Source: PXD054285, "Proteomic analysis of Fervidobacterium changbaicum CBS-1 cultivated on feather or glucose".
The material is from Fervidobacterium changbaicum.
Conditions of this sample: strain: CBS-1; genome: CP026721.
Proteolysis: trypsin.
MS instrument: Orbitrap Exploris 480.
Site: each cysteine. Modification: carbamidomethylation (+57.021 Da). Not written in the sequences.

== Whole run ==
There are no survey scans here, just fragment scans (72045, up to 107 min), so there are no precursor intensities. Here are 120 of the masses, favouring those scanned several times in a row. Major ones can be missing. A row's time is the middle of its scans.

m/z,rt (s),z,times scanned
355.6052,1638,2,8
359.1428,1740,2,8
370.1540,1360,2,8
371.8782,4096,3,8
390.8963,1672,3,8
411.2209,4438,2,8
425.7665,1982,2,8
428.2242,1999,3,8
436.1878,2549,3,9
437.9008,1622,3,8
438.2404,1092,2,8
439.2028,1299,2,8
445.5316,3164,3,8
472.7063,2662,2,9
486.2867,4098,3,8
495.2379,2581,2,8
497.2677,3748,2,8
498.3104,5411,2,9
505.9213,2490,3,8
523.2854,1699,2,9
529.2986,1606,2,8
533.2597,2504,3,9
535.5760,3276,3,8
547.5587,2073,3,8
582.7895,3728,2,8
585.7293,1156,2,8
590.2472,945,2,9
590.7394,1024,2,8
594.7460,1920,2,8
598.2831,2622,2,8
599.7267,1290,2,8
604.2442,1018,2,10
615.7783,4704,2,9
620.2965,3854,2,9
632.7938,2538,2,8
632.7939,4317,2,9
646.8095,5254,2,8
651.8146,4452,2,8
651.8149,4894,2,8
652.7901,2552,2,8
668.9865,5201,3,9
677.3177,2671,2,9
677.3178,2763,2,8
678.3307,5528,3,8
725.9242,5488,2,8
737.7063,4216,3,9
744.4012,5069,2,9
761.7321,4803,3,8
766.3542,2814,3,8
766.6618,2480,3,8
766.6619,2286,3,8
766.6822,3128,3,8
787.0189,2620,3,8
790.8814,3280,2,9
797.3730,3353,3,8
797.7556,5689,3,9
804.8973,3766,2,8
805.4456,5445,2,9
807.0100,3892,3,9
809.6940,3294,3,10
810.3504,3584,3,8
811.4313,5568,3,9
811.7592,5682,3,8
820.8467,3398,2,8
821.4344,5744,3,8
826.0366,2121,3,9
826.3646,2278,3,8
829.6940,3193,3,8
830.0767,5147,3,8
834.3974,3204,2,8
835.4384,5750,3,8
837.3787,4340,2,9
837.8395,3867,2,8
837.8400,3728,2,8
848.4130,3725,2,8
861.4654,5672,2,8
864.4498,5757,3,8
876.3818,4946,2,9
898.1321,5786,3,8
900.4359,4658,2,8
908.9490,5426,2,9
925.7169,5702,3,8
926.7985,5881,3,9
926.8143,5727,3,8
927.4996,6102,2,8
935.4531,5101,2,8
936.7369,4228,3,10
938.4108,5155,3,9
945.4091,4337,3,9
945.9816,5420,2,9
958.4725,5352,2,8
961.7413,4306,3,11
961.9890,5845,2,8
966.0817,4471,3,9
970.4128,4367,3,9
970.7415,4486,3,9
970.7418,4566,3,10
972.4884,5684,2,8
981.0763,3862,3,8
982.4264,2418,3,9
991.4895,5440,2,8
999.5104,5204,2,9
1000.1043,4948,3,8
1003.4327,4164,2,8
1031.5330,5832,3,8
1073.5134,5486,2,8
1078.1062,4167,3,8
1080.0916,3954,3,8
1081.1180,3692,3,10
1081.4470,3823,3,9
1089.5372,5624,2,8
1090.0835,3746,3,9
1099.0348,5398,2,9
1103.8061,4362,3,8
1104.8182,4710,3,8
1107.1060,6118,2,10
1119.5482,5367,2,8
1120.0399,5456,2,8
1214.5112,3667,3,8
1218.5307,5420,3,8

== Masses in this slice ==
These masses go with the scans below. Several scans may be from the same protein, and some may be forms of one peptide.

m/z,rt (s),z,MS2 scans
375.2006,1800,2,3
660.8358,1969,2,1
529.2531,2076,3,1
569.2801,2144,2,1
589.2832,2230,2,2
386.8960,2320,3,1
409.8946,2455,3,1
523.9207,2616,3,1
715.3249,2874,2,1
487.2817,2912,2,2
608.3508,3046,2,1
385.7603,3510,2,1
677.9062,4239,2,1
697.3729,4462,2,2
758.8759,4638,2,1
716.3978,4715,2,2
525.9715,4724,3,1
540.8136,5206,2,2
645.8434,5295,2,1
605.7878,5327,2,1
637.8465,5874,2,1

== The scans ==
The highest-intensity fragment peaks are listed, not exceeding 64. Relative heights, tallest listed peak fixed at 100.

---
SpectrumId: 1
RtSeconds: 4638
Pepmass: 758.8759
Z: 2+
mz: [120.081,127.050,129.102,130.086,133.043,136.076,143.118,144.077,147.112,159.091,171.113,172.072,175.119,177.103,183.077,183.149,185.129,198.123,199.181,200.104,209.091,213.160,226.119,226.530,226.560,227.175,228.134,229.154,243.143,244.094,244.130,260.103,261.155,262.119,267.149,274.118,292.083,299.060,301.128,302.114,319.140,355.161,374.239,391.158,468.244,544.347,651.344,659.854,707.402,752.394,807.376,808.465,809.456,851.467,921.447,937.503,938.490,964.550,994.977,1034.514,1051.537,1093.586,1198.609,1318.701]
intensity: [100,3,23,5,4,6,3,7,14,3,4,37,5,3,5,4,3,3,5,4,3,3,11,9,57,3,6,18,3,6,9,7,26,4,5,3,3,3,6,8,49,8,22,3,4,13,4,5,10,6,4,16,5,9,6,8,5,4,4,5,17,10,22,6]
Ranking: {"NGFFNETYGIINK": 0.70, "NGFFNETYGILNK": 0.25}
Leucine and isoleucine cannot be told apart here.
Protein: Maltose/maltodextrin transport system permease protein (CBS1_02380, A0ABX5QQJ9)
What each peak is, taking the likeliest candidate: F immonium (120.081), b(3)+ (319.140), b(2)+ (172.072), y(2)+ (261.155), y(1)-H2O+ (129.102), y(10)+ (1198.609), y(3)+ (374.239), y(9)+ (1051.537), y(1)+ (147.112), y(5)+ (544.347), y(6)+ (707.402), y(2)-NH3+ (244.130), b(3)-NH3+ (302.114), y(8)+ (937.503), a(2)+ (144.077), Y immonium (136.076), b(3)-H2O+ (301.128), internal NE (244.094), internal IN (228.134), y(1)-NH3+ (130.086), internal II-CO (199.181), y(9)-NH3+ (1034.514), internal FN (262.119), internal GI (171.113), internal FNE (391.158), y(2)-H2O+ (243.143), internal GI-CO (143.118), internal II (227.175)

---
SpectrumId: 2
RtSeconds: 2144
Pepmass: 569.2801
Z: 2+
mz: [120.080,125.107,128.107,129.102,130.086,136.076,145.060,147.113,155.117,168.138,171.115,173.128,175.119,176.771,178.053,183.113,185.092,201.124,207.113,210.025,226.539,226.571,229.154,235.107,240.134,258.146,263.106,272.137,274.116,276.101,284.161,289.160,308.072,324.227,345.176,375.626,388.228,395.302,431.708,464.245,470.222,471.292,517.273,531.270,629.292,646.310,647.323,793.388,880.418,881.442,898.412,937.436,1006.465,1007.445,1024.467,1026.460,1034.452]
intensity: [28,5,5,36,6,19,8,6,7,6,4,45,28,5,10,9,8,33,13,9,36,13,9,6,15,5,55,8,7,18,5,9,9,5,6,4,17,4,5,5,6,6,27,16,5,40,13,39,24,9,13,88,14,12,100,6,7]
Ranking: {"LSGSFEEVNR": 0.99}
Protein: Maltose/maltodextrin transport system permease protein (CBS1_02380, A0ABX5QQJ9)
What each peak is: y(9)+ (1024.467), y(8)+ (937.436), a(2)+ (173.128), y(5)+ (646.310), y(6)+ (793.388), b(2)+ (201.124), F immonium (120.080), y(1)+ (175.119), y(4)+ (517.273), y(7)+ (880.418), y(3)+ (388.228), b(3)-H2O+ (240.134), y(9)-H2O+ (1006.465), internal SF-CO (207.113), y(9)-NH3+ (1007.445), y(2)+ (289.160), b(2)-H2O+ (183.113), internal SG (145.060), y(2)-NH3+ (272.137), b(4)+ (345.176), internal SF (235.107), y(5)-NH3+ (629.292), y(7)-H2O++ (431.708), b(3)+ (258.146)

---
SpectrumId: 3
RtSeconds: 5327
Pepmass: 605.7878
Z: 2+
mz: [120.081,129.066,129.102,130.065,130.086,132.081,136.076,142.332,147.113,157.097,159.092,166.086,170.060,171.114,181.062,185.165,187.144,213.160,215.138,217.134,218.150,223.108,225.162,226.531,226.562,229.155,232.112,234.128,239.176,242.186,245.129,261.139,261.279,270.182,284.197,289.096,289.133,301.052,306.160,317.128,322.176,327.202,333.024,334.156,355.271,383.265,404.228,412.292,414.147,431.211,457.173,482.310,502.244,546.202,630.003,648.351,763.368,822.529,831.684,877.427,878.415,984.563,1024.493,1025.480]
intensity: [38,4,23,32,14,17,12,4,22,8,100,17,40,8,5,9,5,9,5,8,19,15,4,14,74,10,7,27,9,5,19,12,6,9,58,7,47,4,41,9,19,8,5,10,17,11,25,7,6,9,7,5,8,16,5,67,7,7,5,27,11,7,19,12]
Ranking: {"WFNDPFWAK": 0.99}
Protein: Maltose/maltodextrin transport system permease protein (CBS1_02380, A0ABX5QQJ9)
What each peak is: W immonium (159.092), y(5)+ (648.351), a(2)+ (306.160), F immonium (120.081), y(7)+ (877.427), y(3)+ (404.228), y(1)-H2O+ (129.102), y(1)+ (147.113), y(2)+ (218.150), y(8)+ (1024.493), b(4)-NH3+ (546.202), y(1)-NH3+ (130.086), b(2)+ (334.156), internal PFW (431.211), internal PFWA (502.244), y(6)+ (763.368)

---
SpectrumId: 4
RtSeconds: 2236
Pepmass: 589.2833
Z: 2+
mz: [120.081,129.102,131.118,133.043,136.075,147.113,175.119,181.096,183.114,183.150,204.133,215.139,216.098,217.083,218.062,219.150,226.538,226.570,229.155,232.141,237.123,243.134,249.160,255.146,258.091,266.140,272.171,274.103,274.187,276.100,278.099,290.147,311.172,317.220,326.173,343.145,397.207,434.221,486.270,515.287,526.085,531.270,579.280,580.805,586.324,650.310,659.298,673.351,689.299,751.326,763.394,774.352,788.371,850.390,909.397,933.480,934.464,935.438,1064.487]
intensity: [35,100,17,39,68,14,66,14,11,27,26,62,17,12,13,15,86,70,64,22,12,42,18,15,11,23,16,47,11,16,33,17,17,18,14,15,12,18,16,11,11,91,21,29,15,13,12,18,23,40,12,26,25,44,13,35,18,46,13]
Ranking: {"IEFVDNNGNR": 0.99}
Protein: Maltose/maltodextrin transport system permease protein (CBS1_02380, A0ABX5QQJ9)
What each peak is: y(1)+ (175.119), a(2)+ (215.139), y(8)+ (935.438), b(2)+ (243.134), F immonium (120.081), y(7)+ (788.371), y(6)+ (689.299), y(9)+ (1064.487)

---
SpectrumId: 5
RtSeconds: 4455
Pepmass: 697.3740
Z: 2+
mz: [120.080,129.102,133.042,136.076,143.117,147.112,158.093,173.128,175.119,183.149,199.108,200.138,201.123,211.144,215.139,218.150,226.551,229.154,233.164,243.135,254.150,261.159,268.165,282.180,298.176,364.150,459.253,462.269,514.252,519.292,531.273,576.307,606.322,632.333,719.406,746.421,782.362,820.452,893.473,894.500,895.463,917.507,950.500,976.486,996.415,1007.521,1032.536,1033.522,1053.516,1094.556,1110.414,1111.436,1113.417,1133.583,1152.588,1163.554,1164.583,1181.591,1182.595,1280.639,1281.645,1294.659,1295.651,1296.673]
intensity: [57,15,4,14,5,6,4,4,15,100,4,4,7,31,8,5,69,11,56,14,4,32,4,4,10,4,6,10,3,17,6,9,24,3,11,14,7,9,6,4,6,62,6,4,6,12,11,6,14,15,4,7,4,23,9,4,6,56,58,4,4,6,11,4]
Ranking: {"IFTDPTISGPFAK": 0.99}
Protein: Maltose/maltodextrin transport system permease protein (CBS1_02380, A0ABX5QQJ9)
What each peak is: y(9)+ (917.507), F immonium (120.080), a(2)+ (233.164), b(2)+ (261.159), y(6)+ (606.322), y(11)+ (1133.583), y(5)+ (519.292), y(1)-H2O+ (129.102), y(7)+ (719.406), y(10)+ (1032.536), y(4)+ (462.269), y(8)+ (820.452), y(2)-NH3+ (201.123), y(9)++ (459.253), y(1)+ (147.112), y(2)+ (218.150), y(12)+ 13C (1281.645), internal FTD (364.150), y(2)-H2O+ (200.138), y(12)+ (1280.639)

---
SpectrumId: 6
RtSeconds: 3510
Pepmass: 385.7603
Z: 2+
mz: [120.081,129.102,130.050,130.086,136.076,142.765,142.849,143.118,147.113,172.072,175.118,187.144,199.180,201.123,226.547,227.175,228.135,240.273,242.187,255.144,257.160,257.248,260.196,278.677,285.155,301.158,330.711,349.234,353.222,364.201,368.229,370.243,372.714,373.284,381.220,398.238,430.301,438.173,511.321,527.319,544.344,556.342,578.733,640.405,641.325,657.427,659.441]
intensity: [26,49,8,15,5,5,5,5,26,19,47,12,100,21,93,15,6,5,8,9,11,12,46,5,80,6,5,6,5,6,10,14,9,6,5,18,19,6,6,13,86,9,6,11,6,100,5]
Ranking: {"ILNGLLK": 0.99}
Protein: Transcriptional repressor NrdR (nrdR, A0ABX5QRR6)
What each peak is: a(2)+ (199.180), y(6)+ (657.427), y(5)+ (544.344), internal LNG (285.155), y(1)-H2O+ (129.102), y(2)+ (260.196), y(1)+ (147.113), internal NG (172.072), y(4)+ (430.301), b(4)+ (398.238), b(2)+ (227.175), y(1)-NH3+ (130.086), a(4)+ (370.243), y(5)-NH3+ (527.319), y(6)-NH3+ (640.405), y(2)-H2O+ (242.187), y(3)+ (373.284), internal LN (228.135), b(5)+ (511.321)

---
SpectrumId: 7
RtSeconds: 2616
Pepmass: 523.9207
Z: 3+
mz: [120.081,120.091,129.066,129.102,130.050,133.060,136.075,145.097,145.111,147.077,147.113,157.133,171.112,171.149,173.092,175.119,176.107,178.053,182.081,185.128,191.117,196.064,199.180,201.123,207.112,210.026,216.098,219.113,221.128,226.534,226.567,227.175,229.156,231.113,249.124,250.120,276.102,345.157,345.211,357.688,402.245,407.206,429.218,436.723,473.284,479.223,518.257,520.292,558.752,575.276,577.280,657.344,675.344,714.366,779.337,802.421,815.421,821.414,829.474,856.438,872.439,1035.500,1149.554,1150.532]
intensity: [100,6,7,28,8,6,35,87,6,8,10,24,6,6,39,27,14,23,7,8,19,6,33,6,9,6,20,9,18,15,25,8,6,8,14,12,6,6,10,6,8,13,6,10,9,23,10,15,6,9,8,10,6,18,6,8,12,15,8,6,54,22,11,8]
Ranking: {"TAFTNYGTGHIMTR": 0.99}
Protein: Maltose/maltodextrin transport system permease protein (CBS1_02380, A0ABX5QQJ9)
What each peak is: F immonium (120.081), a(2)+ (145.097), y(8)+ (872.439), b(2)+ (173.092), Y immonium (136.075), y(1)+ (175.119), y(9)+ (1035.500), internal TN (216.098), internal AF-CO (191.117), internal FT-CO (221.128), y(6)+ (714.366), y(4)+ (520.292), internal FT (249.124), y(3)+ (407.206), y(7)+ (815.421), y(10)+ (1149.554), y(5)+ (657.344), y(8)++ (436.723), y(9)++ (518.257), internal AF (219.113), y(10)++ (575.276), internal FT-H2O (231.113), y(6)++ (357.688)

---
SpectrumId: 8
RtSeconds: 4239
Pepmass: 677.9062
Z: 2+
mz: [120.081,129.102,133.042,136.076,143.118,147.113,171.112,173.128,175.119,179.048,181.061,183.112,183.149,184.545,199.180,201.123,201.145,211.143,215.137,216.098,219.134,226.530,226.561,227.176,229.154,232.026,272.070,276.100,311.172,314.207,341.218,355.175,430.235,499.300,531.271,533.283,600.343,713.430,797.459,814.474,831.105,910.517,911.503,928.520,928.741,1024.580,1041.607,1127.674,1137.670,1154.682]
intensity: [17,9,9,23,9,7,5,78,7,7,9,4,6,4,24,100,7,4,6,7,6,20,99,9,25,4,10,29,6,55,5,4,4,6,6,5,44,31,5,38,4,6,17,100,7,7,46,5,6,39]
Ranking: {"TVLINTITNRPL": 0.99}
Protein: Maltose/maltodextrin transport system permease protein (CBS1_02380, A0ABX5QQJ9)
What each peak is: y(8)+ (928.520), b(2)+ (201.123), a(2)+ (173.128), b(3)+ (314.207), y(9)+ (1041.607), y(5)+ (600.343), y(10)+ (1154.682), y(7)+ (814.474), y(6)+ (713.430), y(2)+ (229.154), internal LI-CO (199.180), y(8)-NH3+ (911.503), internal LI (227.176), internal NT (216.098), y(9)-NH3+ (1024.580), y(8)-H2O+ (910.517), y(4)+ (499.300), internal TI (215.137), y(10)-NH3+ (1137.670), internal LIN (341.218), y(7)-NH3+ (797.459), y(2)-H2O+ (211.143), b(2)-H2O+ (183.112)

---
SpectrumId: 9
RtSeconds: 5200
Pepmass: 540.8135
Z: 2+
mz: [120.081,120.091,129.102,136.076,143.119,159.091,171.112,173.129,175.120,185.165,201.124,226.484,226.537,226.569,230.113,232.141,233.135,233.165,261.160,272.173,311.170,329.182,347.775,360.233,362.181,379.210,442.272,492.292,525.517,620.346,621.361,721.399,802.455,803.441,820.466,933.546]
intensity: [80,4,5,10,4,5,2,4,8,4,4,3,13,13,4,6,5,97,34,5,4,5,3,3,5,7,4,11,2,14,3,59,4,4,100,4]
Ranking: {"FIVTQLFGR": 0.99}
Protein: Maltose/maltodextrin transport system permease protein (CBS1_02380, A0ABX5QQJ9)
What each peak is: y(7)+ (820.466), a(2)+ (233.165), F immonium (120.081), y(6)+ (721.399), b(2)+ (261.160), y(5)+ (620.346), y(4)+ (492.292), y(1)+ (175.120), y(3)+ (379.210), y(2)+ (232.141), internal VTQ (329.182), y(3)-NH3+ (362.181), internal VTQ-H2O (311.170), internal VT (201.124), internal VT-CO (173.129), y(8)+ (933.546), internal TQ (230.113), y(7)-H2O+ (802.455), y(7)-NH3+ (803.441), b(3)+ (360.233)

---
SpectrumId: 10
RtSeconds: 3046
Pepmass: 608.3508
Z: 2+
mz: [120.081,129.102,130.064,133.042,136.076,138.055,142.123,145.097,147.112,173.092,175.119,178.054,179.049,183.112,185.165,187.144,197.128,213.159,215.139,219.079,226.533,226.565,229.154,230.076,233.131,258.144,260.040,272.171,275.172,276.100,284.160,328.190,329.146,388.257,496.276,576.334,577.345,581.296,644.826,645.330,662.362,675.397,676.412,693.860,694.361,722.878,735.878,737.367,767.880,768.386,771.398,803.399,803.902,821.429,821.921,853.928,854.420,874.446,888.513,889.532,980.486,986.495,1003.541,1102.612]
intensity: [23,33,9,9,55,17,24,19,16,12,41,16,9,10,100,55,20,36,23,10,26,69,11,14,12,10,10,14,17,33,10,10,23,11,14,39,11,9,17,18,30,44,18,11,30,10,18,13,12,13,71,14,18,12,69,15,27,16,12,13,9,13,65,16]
Ranking: {"IVDNVVSTLQK": 0.99}
Protein: Transcriptional repressor NrdR (nrdR, A0ABX5QRR6)
What each peak is: a(2)+ (185.165), y(9)+ (1003.541), y(6)+ (675.397), y(5)+ (576.334), b(2)+ (213.159), y(1)-H2O+ (129.102), internal VDN (329.146), y(2)+ (275.172), y(1)+ (147.112), y(10)+ (1102.612), y(8)+ (888.513), y(3)+ (388.257), y(2)-NH3+ (258.144), b(3)+ (328.190)

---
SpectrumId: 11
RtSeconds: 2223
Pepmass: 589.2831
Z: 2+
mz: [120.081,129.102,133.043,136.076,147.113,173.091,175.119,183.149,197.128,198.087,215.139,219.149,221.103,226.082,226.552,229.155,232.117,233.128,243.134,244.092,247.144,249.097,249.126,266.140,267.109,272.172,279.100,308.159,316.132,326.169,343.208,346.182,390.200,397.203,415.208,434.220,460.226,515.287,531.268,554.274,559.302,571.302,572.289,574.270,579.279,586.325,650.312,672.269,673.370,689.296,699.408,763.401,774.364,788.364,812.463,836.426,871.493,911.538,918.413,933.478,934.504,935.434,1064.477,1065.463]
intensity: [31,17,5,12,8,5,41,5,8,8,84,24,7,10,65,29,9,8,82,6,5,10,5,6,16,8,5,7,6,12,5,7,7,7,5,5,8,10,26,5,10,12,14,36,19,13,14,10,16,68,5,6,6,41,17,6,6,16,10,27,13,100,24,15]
The same precursor as scan 4 and at about the same time. Recurring here: that scan's b(2)+, y(1)+, y(6)+, y(7)+, y(8)+ and y(9)+.
Ranking: {"IEFVDNNGNR": 0.99}
Protein: Maltose/maltodextrin transport system permease protein (CBS1_02380, A0ABX5QQJ9)
What each peak is: y(8)+ (935.434), a(2)+ (215.139), b(2)+ (243.134), y(6)+ (689.296), y(1)+ (175.119), y(7)+ (788.364), y(5)+ (574.270), F immonium (120.081), y(9)+ (1064.477), internal FV-CO (219.149), y(8)-NH3+ (918.413), y(6)-NH3+ (672.269), y(4)+ (460.226), b(3)+ (390.200), y(3)+ (346.182), internal FV (247.144)

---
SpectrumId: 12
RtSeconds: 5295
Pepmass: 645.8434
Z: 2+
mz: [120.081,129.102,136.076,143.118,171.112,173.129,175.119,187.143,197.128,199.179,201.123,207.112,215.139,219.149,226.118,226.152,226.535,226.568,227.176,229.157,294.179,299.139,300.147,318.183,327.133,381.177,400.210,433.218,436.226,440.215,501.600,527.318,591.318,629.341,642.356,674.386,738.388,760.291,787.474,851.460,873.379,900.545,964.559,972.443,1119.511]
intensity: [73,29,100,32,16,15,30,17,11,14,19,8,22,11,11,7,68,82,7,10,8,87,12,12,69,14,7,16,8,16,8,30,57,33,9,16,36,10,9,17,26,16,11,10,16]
Ranking: {"YYILFPIM[+15.9949]SK": 0.99}
Protein: Maltose/maltodextrin transport system permease protein (CBS1_02380, A0ABX5QQJ9)
What each peak is: Y immonium (136.076), a(2)+ (299.139), F immonium (120.081), b(2)+ (327.133), y(5)+ (591.318), y(6)+ (738.388), y(5)-CH4SO+ (527.318), y(1)-H2O+ (129.102), y(7)+ (851.460), b(3)+ (440.215), y(6)-CH4SO+ (674.386), y(3)+ (381.177), internal IL-CO (199.179), y(8)+ (964.559), y(7)-CH4SO+ (787.474), internal IL (227.176)

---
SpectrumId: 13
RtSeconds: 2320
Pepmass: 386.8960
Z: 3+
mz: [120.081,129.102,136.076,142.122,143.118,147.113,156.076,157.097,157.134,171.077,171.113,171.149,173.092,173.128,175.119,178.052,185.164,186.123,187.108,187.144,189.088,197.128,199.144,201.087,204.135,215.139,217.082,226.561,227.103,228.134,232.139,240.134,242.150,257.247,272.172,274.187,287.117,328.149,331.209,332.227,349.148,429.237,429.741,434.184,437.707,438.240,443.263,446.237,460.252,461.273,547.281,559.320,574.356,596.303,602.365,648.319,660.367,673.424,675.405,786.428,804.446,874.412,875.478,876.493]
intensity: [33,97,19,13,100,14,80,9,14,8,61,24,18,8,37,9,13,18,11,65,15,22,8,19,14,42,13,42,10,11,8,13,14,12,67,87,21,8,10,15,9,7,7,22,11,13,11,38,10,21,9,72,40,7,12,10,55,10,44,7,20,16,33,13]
Ranking: {"LGLAETIEKGK": 0.99}
Protein: Maltose/maltodextrin transport system permease protein (CBS1_02380, A0ABX5QQJ9)
What each peak is: a(2)+ (143.118), y(1)-H2O+ (129.102), b(2)+ (171.113), y(6)+ (675.405), y(5)+ (574.356), y(8)+ (875.478), y(4)+ (461.273), y(7)+ (804.446), y(2)-H2O+ (186.123), y(3)+ (332.227), internal GLA (242.150), y(1)+ (147.113), y(2)+ (204.135), y(8)++ (438.240), y(4)-H2O+ (443.263), y(2)-NH3+ (187.108), y(8)-H2O++ 13C (429.741), y(7)-H2O+ (786.428), y(8)-H2O++ (429.237)

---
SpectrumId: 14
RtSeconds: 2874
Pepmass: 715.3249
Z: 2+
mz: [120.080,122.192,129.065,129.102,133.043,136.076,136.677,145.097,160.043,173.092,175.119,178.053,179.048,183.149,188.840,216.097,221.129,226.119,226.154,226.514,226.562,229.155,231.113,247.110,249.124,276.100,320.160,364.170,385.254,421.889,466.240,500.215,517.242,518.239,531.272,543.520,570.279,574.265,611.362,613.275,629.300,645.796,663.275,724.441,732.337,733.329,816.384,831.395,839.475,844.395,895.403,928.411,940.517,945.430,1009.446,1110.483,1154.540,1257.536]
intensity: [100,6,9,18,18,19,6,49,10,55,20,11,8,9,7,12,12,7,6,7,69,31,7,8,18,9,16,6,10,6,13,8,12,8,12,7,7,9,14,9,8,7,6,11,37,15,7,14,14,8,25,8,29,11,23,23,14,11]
Relative to scan 7, the neutral mass is about 140.11 Da lighter. The peaks in common include that scan's b(2)+. Shifted by that mass: scan 7's y(5)+ to 517.242 (y(4)+ here), y(6)+ to 574.265 (y(5)+ here), y(8)+ to 732.337 (y(7)+ here), y(9)+ to 895.403 (y(8)+ here), y(10)+ to 1009.446 (y(9)+ here).
Ranking: {"TAFTNYGTGHIM[+15.9949]T": 0.99}
Protein: Maltose/maltodextrin transport system permease protein (CBS1_02380, A0ABX5QQJ9)
What each peak is: F immonium (120.080), b(2)+ (173.092), a(2)+ (145.097), y(7)+ (732.337), y(8)+ (895.403), y(10)+ (1110.483), y(9)+ (1009.446), Y immonium (136.076), internal FT (249.124), b(3)+ (320.160), y(8)-CH4SO+ (831.395), internal TN (216.097), internal FT-CO (221.129), y(4)+ (517.242), y(11)+ (1257.536), y(5)+ (574.265), internal FT-H2O (231.113)

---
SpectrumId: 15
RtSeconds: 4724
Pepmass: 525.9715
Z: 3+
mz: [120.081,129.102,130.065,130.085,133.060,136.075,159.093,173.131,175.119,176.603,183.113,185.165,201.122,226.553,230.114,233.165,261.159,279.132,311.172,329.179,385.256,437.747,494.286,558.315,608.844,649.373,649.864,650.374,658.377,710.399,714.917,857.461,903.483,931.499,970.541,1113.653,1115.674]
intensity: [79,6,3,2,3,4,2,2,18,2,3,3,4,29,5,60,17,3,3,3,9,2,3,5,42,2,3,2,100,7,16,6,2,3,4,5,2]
Ranking: {"FIVTQLFGREPIR": 0.99}
Protein: Maltose/maltodextrin transport system permease protein (CBS1_02380, A0ABX5QQJ9)
What each peak is: y(11)++ (658.377), F immonium (120.081), a(2)+ (233.165), y(10)++ (608.844), y(1)+ (175.119), b(2)+ (261.159), y(12)++ (714.917), y(3)+ (385.256), y(6)-NH3+ (710.399), y(7)-NH3+ (857.461), y(9)++ (558.315), internal TQ (230.114), y(8)-NH3+ (970.541), internal VT (201.122), internal VT-H2O (183.113), internal VTQ-H2O (311.172), y(8)++ (494.286), y(11)-NH3++ (649.864), internal VTQ (329.179), y(7)++ (437.747), y(11)-H2O++ (649.373)

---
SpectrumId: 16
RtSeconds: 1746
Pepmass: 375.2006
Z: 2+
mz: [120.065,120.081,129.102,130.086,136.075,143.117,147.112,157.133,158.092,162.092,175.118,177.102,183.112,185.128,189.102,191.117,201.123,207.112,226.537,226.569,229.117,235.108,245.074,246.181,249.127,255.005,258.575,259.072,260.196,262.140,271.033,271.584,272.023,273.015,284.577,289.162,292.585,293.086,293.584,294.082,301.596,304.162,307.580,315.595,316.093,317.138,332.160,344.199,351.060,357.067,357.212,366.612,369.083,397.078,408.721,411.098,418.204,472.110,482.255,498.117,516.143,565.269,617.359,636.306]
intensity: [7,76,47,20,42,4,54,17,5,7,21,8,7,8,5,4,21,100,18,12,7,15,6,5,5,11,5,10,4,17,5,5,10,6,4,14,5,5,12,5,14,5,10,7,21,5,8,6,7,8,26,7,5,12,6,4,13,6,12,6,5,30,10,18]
Ranking: {"LAFEGGR": 0.80}
Protein: Maltose/maltodextrin transport system permease protein (CBS1_02380, A0ABX5QQJ9), if the peptide is right
What each peak is: F immonium (120.081), y(5)+ (565.269), y(1)+ (175.118), y(6)+ (636.306), a(2)+ (157.133), y(3)+ (289.162), y(4)+ (418.204), b(2)+ (185.128), y(1)-NH3+ (158.092)

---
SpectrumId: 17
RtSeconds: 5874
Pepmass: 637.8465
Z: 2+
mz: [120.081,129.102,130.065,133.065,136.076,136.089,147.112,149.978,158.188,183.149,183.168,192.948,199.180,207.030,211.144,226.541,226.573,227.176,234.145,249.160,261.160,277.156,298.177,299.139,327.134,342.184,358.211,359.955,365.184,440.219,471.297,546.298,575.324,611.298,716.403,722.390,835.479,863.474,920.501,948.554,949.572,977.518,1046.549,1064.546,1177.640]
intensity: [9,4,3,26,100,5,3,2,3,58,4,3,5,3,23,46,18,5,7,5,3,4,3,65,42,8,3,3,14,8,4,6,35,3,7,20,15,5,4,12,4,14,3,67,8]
Against scan 12, the neutral mass is about 15.99 Da lighter. Recurring here: scan 12's b(2)+ and b(3)+. Moved by the same mass: scan 12's y(3)+ to 365.184, y(5)+ to 575.324, y(6)+ to 722.390, y(7)+ to 835.479, y(8)+ to 948.554.
Ranking: {"YYILFPIMSK": 0.99}
Protein: Maltose/maltodextrin transport system permease protein (CBS1_02380, A0ABX5QQJ9)
What each peak is: Y immonium (136.076), a(2)+ (299.139), internal PI-CO (183.149), b(2)+ (327.134), y(5)+ (575.324), internal PI (211.144), y(6)+ (722.390), y(7)+ (835.479), y(3)+ (365.184), y(8)+ (948.554), F immonium (120.081), internal PIM (342.184), b(3)+ (440.219), y(2)+ (234.145), internal IL-CO (199.180), internal IL (227.176), internal YI-CO (249.160), internal ILFP (471.297), internal YI (277.156), y(1)-H2O+ (129.102), internal LF (261.160), y(1)+ (147.112), internal LFP (358.211)

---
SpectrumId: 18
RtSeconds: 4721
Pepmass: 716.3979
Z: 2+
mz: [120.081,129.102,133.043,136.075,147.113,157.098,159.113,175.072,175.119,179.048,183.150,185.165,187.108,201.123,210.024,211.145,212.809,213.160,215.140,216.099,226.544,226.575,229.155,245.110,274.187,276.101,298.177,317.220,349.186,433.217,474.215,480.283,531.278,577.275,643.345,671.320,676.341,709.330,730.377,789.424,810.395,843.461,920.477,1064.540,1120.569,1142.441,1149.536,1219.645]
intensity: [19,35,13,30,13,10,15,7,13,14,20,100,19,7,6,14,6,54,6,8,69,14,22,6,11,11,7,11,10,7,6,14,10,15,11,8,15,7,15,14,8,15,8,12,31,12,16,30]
Ranking: {"VIVGGYISYYGLK": 0.99}
Protein: Maltose/maltodextrin transport system permease protein (CBS1_02380, A0ABX5QQJ9)
What each peak is: a(2)+ (185.165), b(2)+ (213.160), y(1)-H2O+ (129.102), y(10)+ (1120.569), Y immonium (136.075), y(11)+ (1219.645), y(6)+ (730.377), y(7)+ (843.461), y(4)+ (480.283), y(1)+ (147.113), y(5)+ (643.345), y(3)+ (317.220)

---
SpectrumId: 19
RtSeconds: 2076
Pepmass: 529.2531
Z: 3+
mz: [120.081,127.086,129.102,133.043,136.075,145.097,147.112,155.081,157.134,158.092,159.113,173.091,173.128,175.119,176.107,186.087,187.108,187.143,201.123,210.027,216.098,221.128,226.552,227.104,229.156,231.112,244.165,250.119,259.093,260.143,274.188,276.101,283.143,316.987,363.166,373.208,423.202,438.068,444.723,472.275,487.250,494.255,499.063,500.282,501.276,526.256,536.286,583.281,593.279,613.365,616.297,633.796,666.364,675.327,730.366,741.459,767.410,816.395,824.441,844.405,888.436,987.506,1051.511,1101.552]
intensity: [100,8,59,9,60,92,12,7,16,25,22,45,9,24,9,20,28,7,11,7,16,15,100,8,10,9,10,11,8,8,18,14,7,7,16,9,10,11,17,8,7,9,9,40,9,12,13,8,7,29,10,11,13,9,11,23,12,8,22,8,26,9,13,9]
Relative to scan 7, this peptide measures about 16.00 Da heavier. The peaks in common include scan 7's b(2)+ and y(1)+. Shifted by that mass, divided by the ion's charge: that scan's y(3)+ to 423.202, y(4)+ to 536.286, y(6)+ to 730.366, y(8)+ to 888.436, y(8)++ to 444.723.
Ranking: {"TAFTNYGTGHIM[+15.9949]TR": 0.99}
Protein: Maltose/maltodextrin transport system permease protein (CBS1_02380, A0ABX5QQJ9)
What each peak is: F immonium (120.081), a(2)+ (145.097), Y immonium (136.075), b(2)+ (173.091), y(8)+ (888.436), y(1)-NH3+ (158.092), y(1)+ (175.119), y(8)-CH4SO+ (824.441), y(8)++ (444.723), internal FTN (363.166), internal GTG (216.098), y(6)-CH4SO+ (666.364), y(4)+ (536.286), y(9)+ (1051.511), y(9)++ (526.256), y(11)++ (633.796), y(6)+ (730.366), y(3)+ (423.202), y(9)-CH4SO+ (987.506), y(9)-CH4SO++ (494.255), y(10)++ (583.281), b(2)-H2O+ (155.081)

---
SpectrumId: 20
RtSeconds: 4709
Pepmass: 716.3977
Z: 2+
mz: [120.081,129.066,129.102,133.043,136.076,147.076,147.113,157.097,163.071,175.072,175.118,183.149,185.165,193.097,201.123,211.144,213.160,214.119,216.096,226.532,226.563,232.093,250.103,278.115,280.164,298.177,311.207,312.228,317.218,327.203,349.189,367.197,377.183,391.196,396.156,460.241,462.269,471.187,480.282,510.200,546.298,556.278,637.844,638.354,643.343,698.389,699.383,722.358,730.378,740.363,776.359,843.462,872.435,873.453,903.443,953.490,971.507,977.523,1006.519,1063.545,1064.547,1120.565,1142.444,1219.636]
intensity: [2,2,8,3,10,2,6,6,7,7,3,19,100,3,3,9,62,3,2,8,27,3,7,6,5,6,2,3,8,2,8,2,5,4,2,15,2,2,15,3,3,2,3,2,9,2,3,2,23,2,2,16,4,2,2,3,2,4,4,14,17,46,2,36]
The same precursor as scan 18 and at about the same time. The peaks in common include that scan's y(1)+, y(3)+, y(4)+, y(5)+, y(6)+, y(7)+, y(10)+ and y(11)+.
Ranking: {"VIVGGYISYYGLK": 0.99}
Protein: Maltose/maltodextrin transport system permease protein (CBS1_02380, A0ABX5QQJ9)
What each peak is: a(2)+ (185.165), b(2)+ (213.160), y(10)+ (1120.565), y(11)+ (1219.636), y(6)+ (730.378), y(9)+ 13C (1064.547), y(7)+ (843.462), y(4)+ (480.282), y(9)+ (1063.545), Y immonium (136.076), y(5)+ (643.343), y(3)+ (317.218), y(1)-H2O+ (129.102), internal VG (157.097), internal GGY (278.115), y(1)+ (147.113), internal VGGY (377.183), y(8)+ (1006.519), internal GGYI (391.196), internal VGG (214.119), internal IS (201.123), b(3)+ (312.228), y(4)-H2O+ (462.269), internal SYYG (471.187), internal IVGG (327.203)

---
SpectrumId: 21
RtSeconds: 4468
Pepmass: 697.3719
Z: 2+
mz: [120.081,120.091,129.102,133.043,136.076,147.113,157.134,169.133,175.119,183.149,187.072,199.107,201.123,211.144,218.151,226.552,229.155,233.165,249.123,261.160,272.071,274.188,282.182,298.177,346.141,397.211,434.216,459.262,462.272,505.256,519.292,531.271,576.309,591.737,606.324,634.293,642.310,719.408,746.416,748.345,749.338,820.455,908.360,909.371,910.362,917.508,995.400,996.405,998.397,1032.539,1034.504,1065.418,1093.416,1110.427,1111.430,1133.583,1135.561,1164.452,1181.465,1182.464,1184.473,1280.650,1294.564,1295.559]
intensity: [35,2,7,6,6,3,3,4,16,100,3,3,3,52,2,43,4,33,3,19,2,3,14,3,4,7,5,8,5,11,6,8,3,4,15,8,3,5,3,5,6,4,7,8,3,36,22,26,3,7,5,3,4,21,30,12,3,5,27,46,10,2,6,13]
Same precursor as scan 5 and at about the same time. Recurring here: that scan's y(6)+, y(7)+, y(8)+, y(9)+, y(9)++, y(10)+, y(11)+ and y(12)+.
Ranking: {"IFTDPTISGPFAK": 0.99}
Protein: Maltose/maltodextrin transport system permease protein (CBS1_02380, A0ABX5QQJ9)
What each peak is: y(9)+ (917.508), F immonium (120.081), a(2)+ (233.165), b(2)+ (261.160), y(6)+ (606.324), y(11)+ (1133.583), y(9)++ (459.262), y(10)+ (1032.539), y(1)-H2O+ (129.102), y(5)+ (519.292), y(4)+ (462.272), y(7)+ (719.408), y(8)+ (820.455), y(2)-NH3+ (201.123), y(1)+ (147.113), y(12)+ (1280.650), y(2)+ (218.151)

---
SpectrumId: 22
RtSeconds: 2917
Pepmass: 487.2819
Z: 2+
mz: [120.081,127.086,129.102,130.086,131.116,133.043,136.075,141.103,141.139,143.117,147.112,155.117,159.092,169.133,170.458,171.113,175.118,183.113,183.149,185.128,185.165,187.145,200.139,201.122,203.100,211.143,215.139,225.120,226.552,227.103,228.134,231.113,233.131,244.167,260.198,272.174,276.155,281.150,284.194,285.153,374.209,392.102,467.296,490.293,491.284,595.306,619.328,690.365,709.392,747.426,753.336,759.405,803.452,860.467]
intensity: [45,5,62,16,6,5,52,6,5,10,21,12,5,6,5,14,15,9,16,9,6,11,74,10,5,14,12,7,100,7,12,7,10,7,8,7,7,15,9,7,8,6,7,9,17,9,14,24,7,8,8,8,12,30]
Against scan 13, the neutral mass is about 185.12 Da lighter. Recurring here: that scan's b(2)+ and y(1)+. Moved by the same mass: that scan's y(4)+ to 276.155 (y(2)+ here), y(7)+ to 619.328 (y(5)+ here), y(8)+ to 690.365 (y(6)+ here).
Ranking: {"LGLAETIEK": 0.99}
Protein: Maltose/maltodextrin transport system permease protein (CBS1_02380, A0ABX5QQJ9)
What each peak is: y(1)-H2O+ (129.102), y(8)+ (860.467), y(6)+ (690.365), y(1)+ (147.112), y(1)-NH3+ (130.086), y(5)+ (619.328), b(2)+ (171.113), y(7)+ (803.452), a(2)+ (143.117), b(3)+ (284.194), y(2)+ (276.155)

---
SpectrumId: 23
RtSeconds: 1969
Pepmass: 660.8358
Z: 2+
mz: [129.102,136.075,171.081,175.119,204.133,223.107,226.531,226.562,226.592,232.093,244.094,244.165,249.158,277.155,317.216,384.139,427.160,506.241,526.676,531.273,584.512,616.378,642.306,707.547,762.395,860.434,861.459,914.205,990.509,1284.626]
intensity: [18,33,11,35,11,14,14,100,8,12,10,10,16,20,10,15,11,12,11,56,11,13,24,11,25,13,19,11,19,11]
Ranking: {"SGSVEVSTEQIGK": 0.98}
Protein: Transcriptional repressor NrdR (nrdR, A0ABX5QRR6)
What each peak is: y(7)+ (762.395), y(8)+ (861.459), y(9)+ (990.509), y(1)-H2O+ (129.102), b(3)+ (232.093), y(2)+ (204.133), y(3)+ (317.216)

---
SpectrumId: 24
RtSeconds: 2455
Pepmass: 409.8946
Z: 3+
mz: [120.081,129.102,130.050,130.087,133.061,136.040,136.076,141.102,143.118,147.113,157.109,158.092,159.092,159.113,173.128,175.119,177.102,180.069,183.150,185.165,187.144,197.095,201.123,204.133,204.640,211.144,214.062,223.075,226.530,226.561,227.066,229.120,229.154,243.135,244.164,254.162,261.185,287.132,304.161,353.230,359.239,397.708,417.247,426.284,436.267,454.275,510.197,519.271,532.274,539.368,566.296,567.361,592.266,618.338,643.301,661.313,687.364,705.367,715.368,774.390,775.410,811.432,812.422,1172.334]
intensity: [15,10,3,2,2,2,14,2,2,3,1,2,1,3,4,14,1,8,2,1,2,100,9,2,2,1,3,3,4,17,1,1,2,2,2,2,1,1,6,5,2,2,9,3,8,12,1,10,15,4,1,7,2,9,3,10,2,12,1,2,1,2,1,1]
Ranking: {"RPVTLEDIER": 0.99}
Protein: Transcriptional repressor NrdR (nrdR, A0ABX5QRR6)
What each peak is: y(4)+ (532.274), y(1)+ (175.119), b(4)+ (454.275), y(5)+ (661.313), y(3)+ (417.247), b(4)-H2O+ (436.267), b(5)+ (567.361), y(2)+ (304.161), b(3)+ (353.230), a(5)+ (539.368), a(4)+ (426.284), y(5)-H2O+ (643.301), b(7)-NH3++ (397.708), b(2)+ (254.162), y(6)+ (774.390), b(7)+ (811.432), y(1)-NH3+ (158.092), y(2)-NH3+ (287.132), y(1)-H2O+ (157.109)

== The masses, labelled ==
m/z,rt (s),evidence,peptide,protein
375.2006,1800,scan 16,LAFEGGR (uncertain),"Maltose/maltodextrin transport system permease protein (A0ABX5QQJ9), if the peptide is right"
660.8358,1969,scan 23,SGSVEVSTEQIGK,nrdR
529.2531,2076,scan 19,TAFTNYGTGHIM[+15.9949]TR,Maltose/maltodextrin transport system permease protein (A0ABX5QQJ9)
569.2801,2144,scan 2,LSGSFEEVNR,Maltose/maltodextrin transport system permease protein (A0ABX5QQJ9)
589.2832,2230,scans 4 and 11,IEFVDNNGNR,Maltose/maltodextrin transport system permease protein (A0ABX5QQJ9)
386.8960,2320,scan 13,LGLAETIEKGK,Maltose/maltodextrin transport system permease protein (A0ABX5QQJ9)
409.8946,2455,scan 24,RPVTLEDIER,nrdR
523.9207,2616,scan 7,TAFTNYGTGHIMTR,Maltose/maltodextrin transport system permease protein (A0ABX5QQJ9)
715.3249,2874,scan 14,TAFTNYGTGHIM[+15.9949]T,Maltose/maltodextrin transport system permease protein (A0ABX5QQJ9)
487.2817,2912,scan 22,LGLAETIEK,Maltose/maltodextrin transport system permease protein (A0ABX5QQJ9)
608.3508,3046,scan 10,IVDNVVSTLQK,nrdR
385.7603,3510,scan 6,ILNGLLK,nrdR
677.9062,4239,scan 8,TVLINTITNRPL,Maltose/maltodextrin transport system permease protein (A0ABX5QQJ9)
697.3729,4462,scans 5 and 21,IFTDPTISGPFAK,Maltose/maltodextrin transport system permease protein (A0ABX5QQJ9)
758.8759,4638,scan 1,NGFFNETYGIINK (I or L uncertain),Maltose/maltodextrin transport system permease protein (A0ABX5QQJ9)
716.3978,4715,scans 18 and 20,VIVGGYISYYGLK,Maltose/maltodextrin transport system permease protein (A0ABX5QQJ9)
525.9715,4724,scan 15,FIVTQLFGREPIR,Maltose/maltodextrin transport system permease protein (A0ABX5QQJ9)
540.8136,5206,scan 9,FIVTQLFGR,Maltose/maltodextrin transport system permease protein (A0ABX5QQJ9)
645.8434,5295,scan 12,YYILFPIM[+15.9949]SK,Maltose/maltodextrin transport system permease protein (A0ABX5QQJ9)
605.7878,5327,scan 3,WFNDPFWAK,Maltose/maltodextrin transport system permease protein (A0ABX5QQJ9)
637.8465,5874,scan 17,YYILFPIMSK,Maltose/maltodextrin transport system permease protein (A0ABX5QQJ9)

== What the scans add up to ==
- Scans 1, 2, 3, 4, 5, 7, 8, 9, 11, 12, 13, 14, 15, 17, 18, 19, 20, 21 and 22: 14 peptides of Maltose/maltodextrin transport system permease protein (CBS1_02380, A0ABX5QQJ9). These scans cover residues 81-94, 214-233, 255-265, 270-281, 298-310, 315-327, 386-420 and 559-568 of its 568 residues. Scan 16 may belong here too.
- Scans 6, 10, 23 and 24: 4 peptides of Transcriptional repressor NrdR (nrdR, A0ABX5QRR6). These scans cover residues 66-72 and 77-110 of its 156 residues.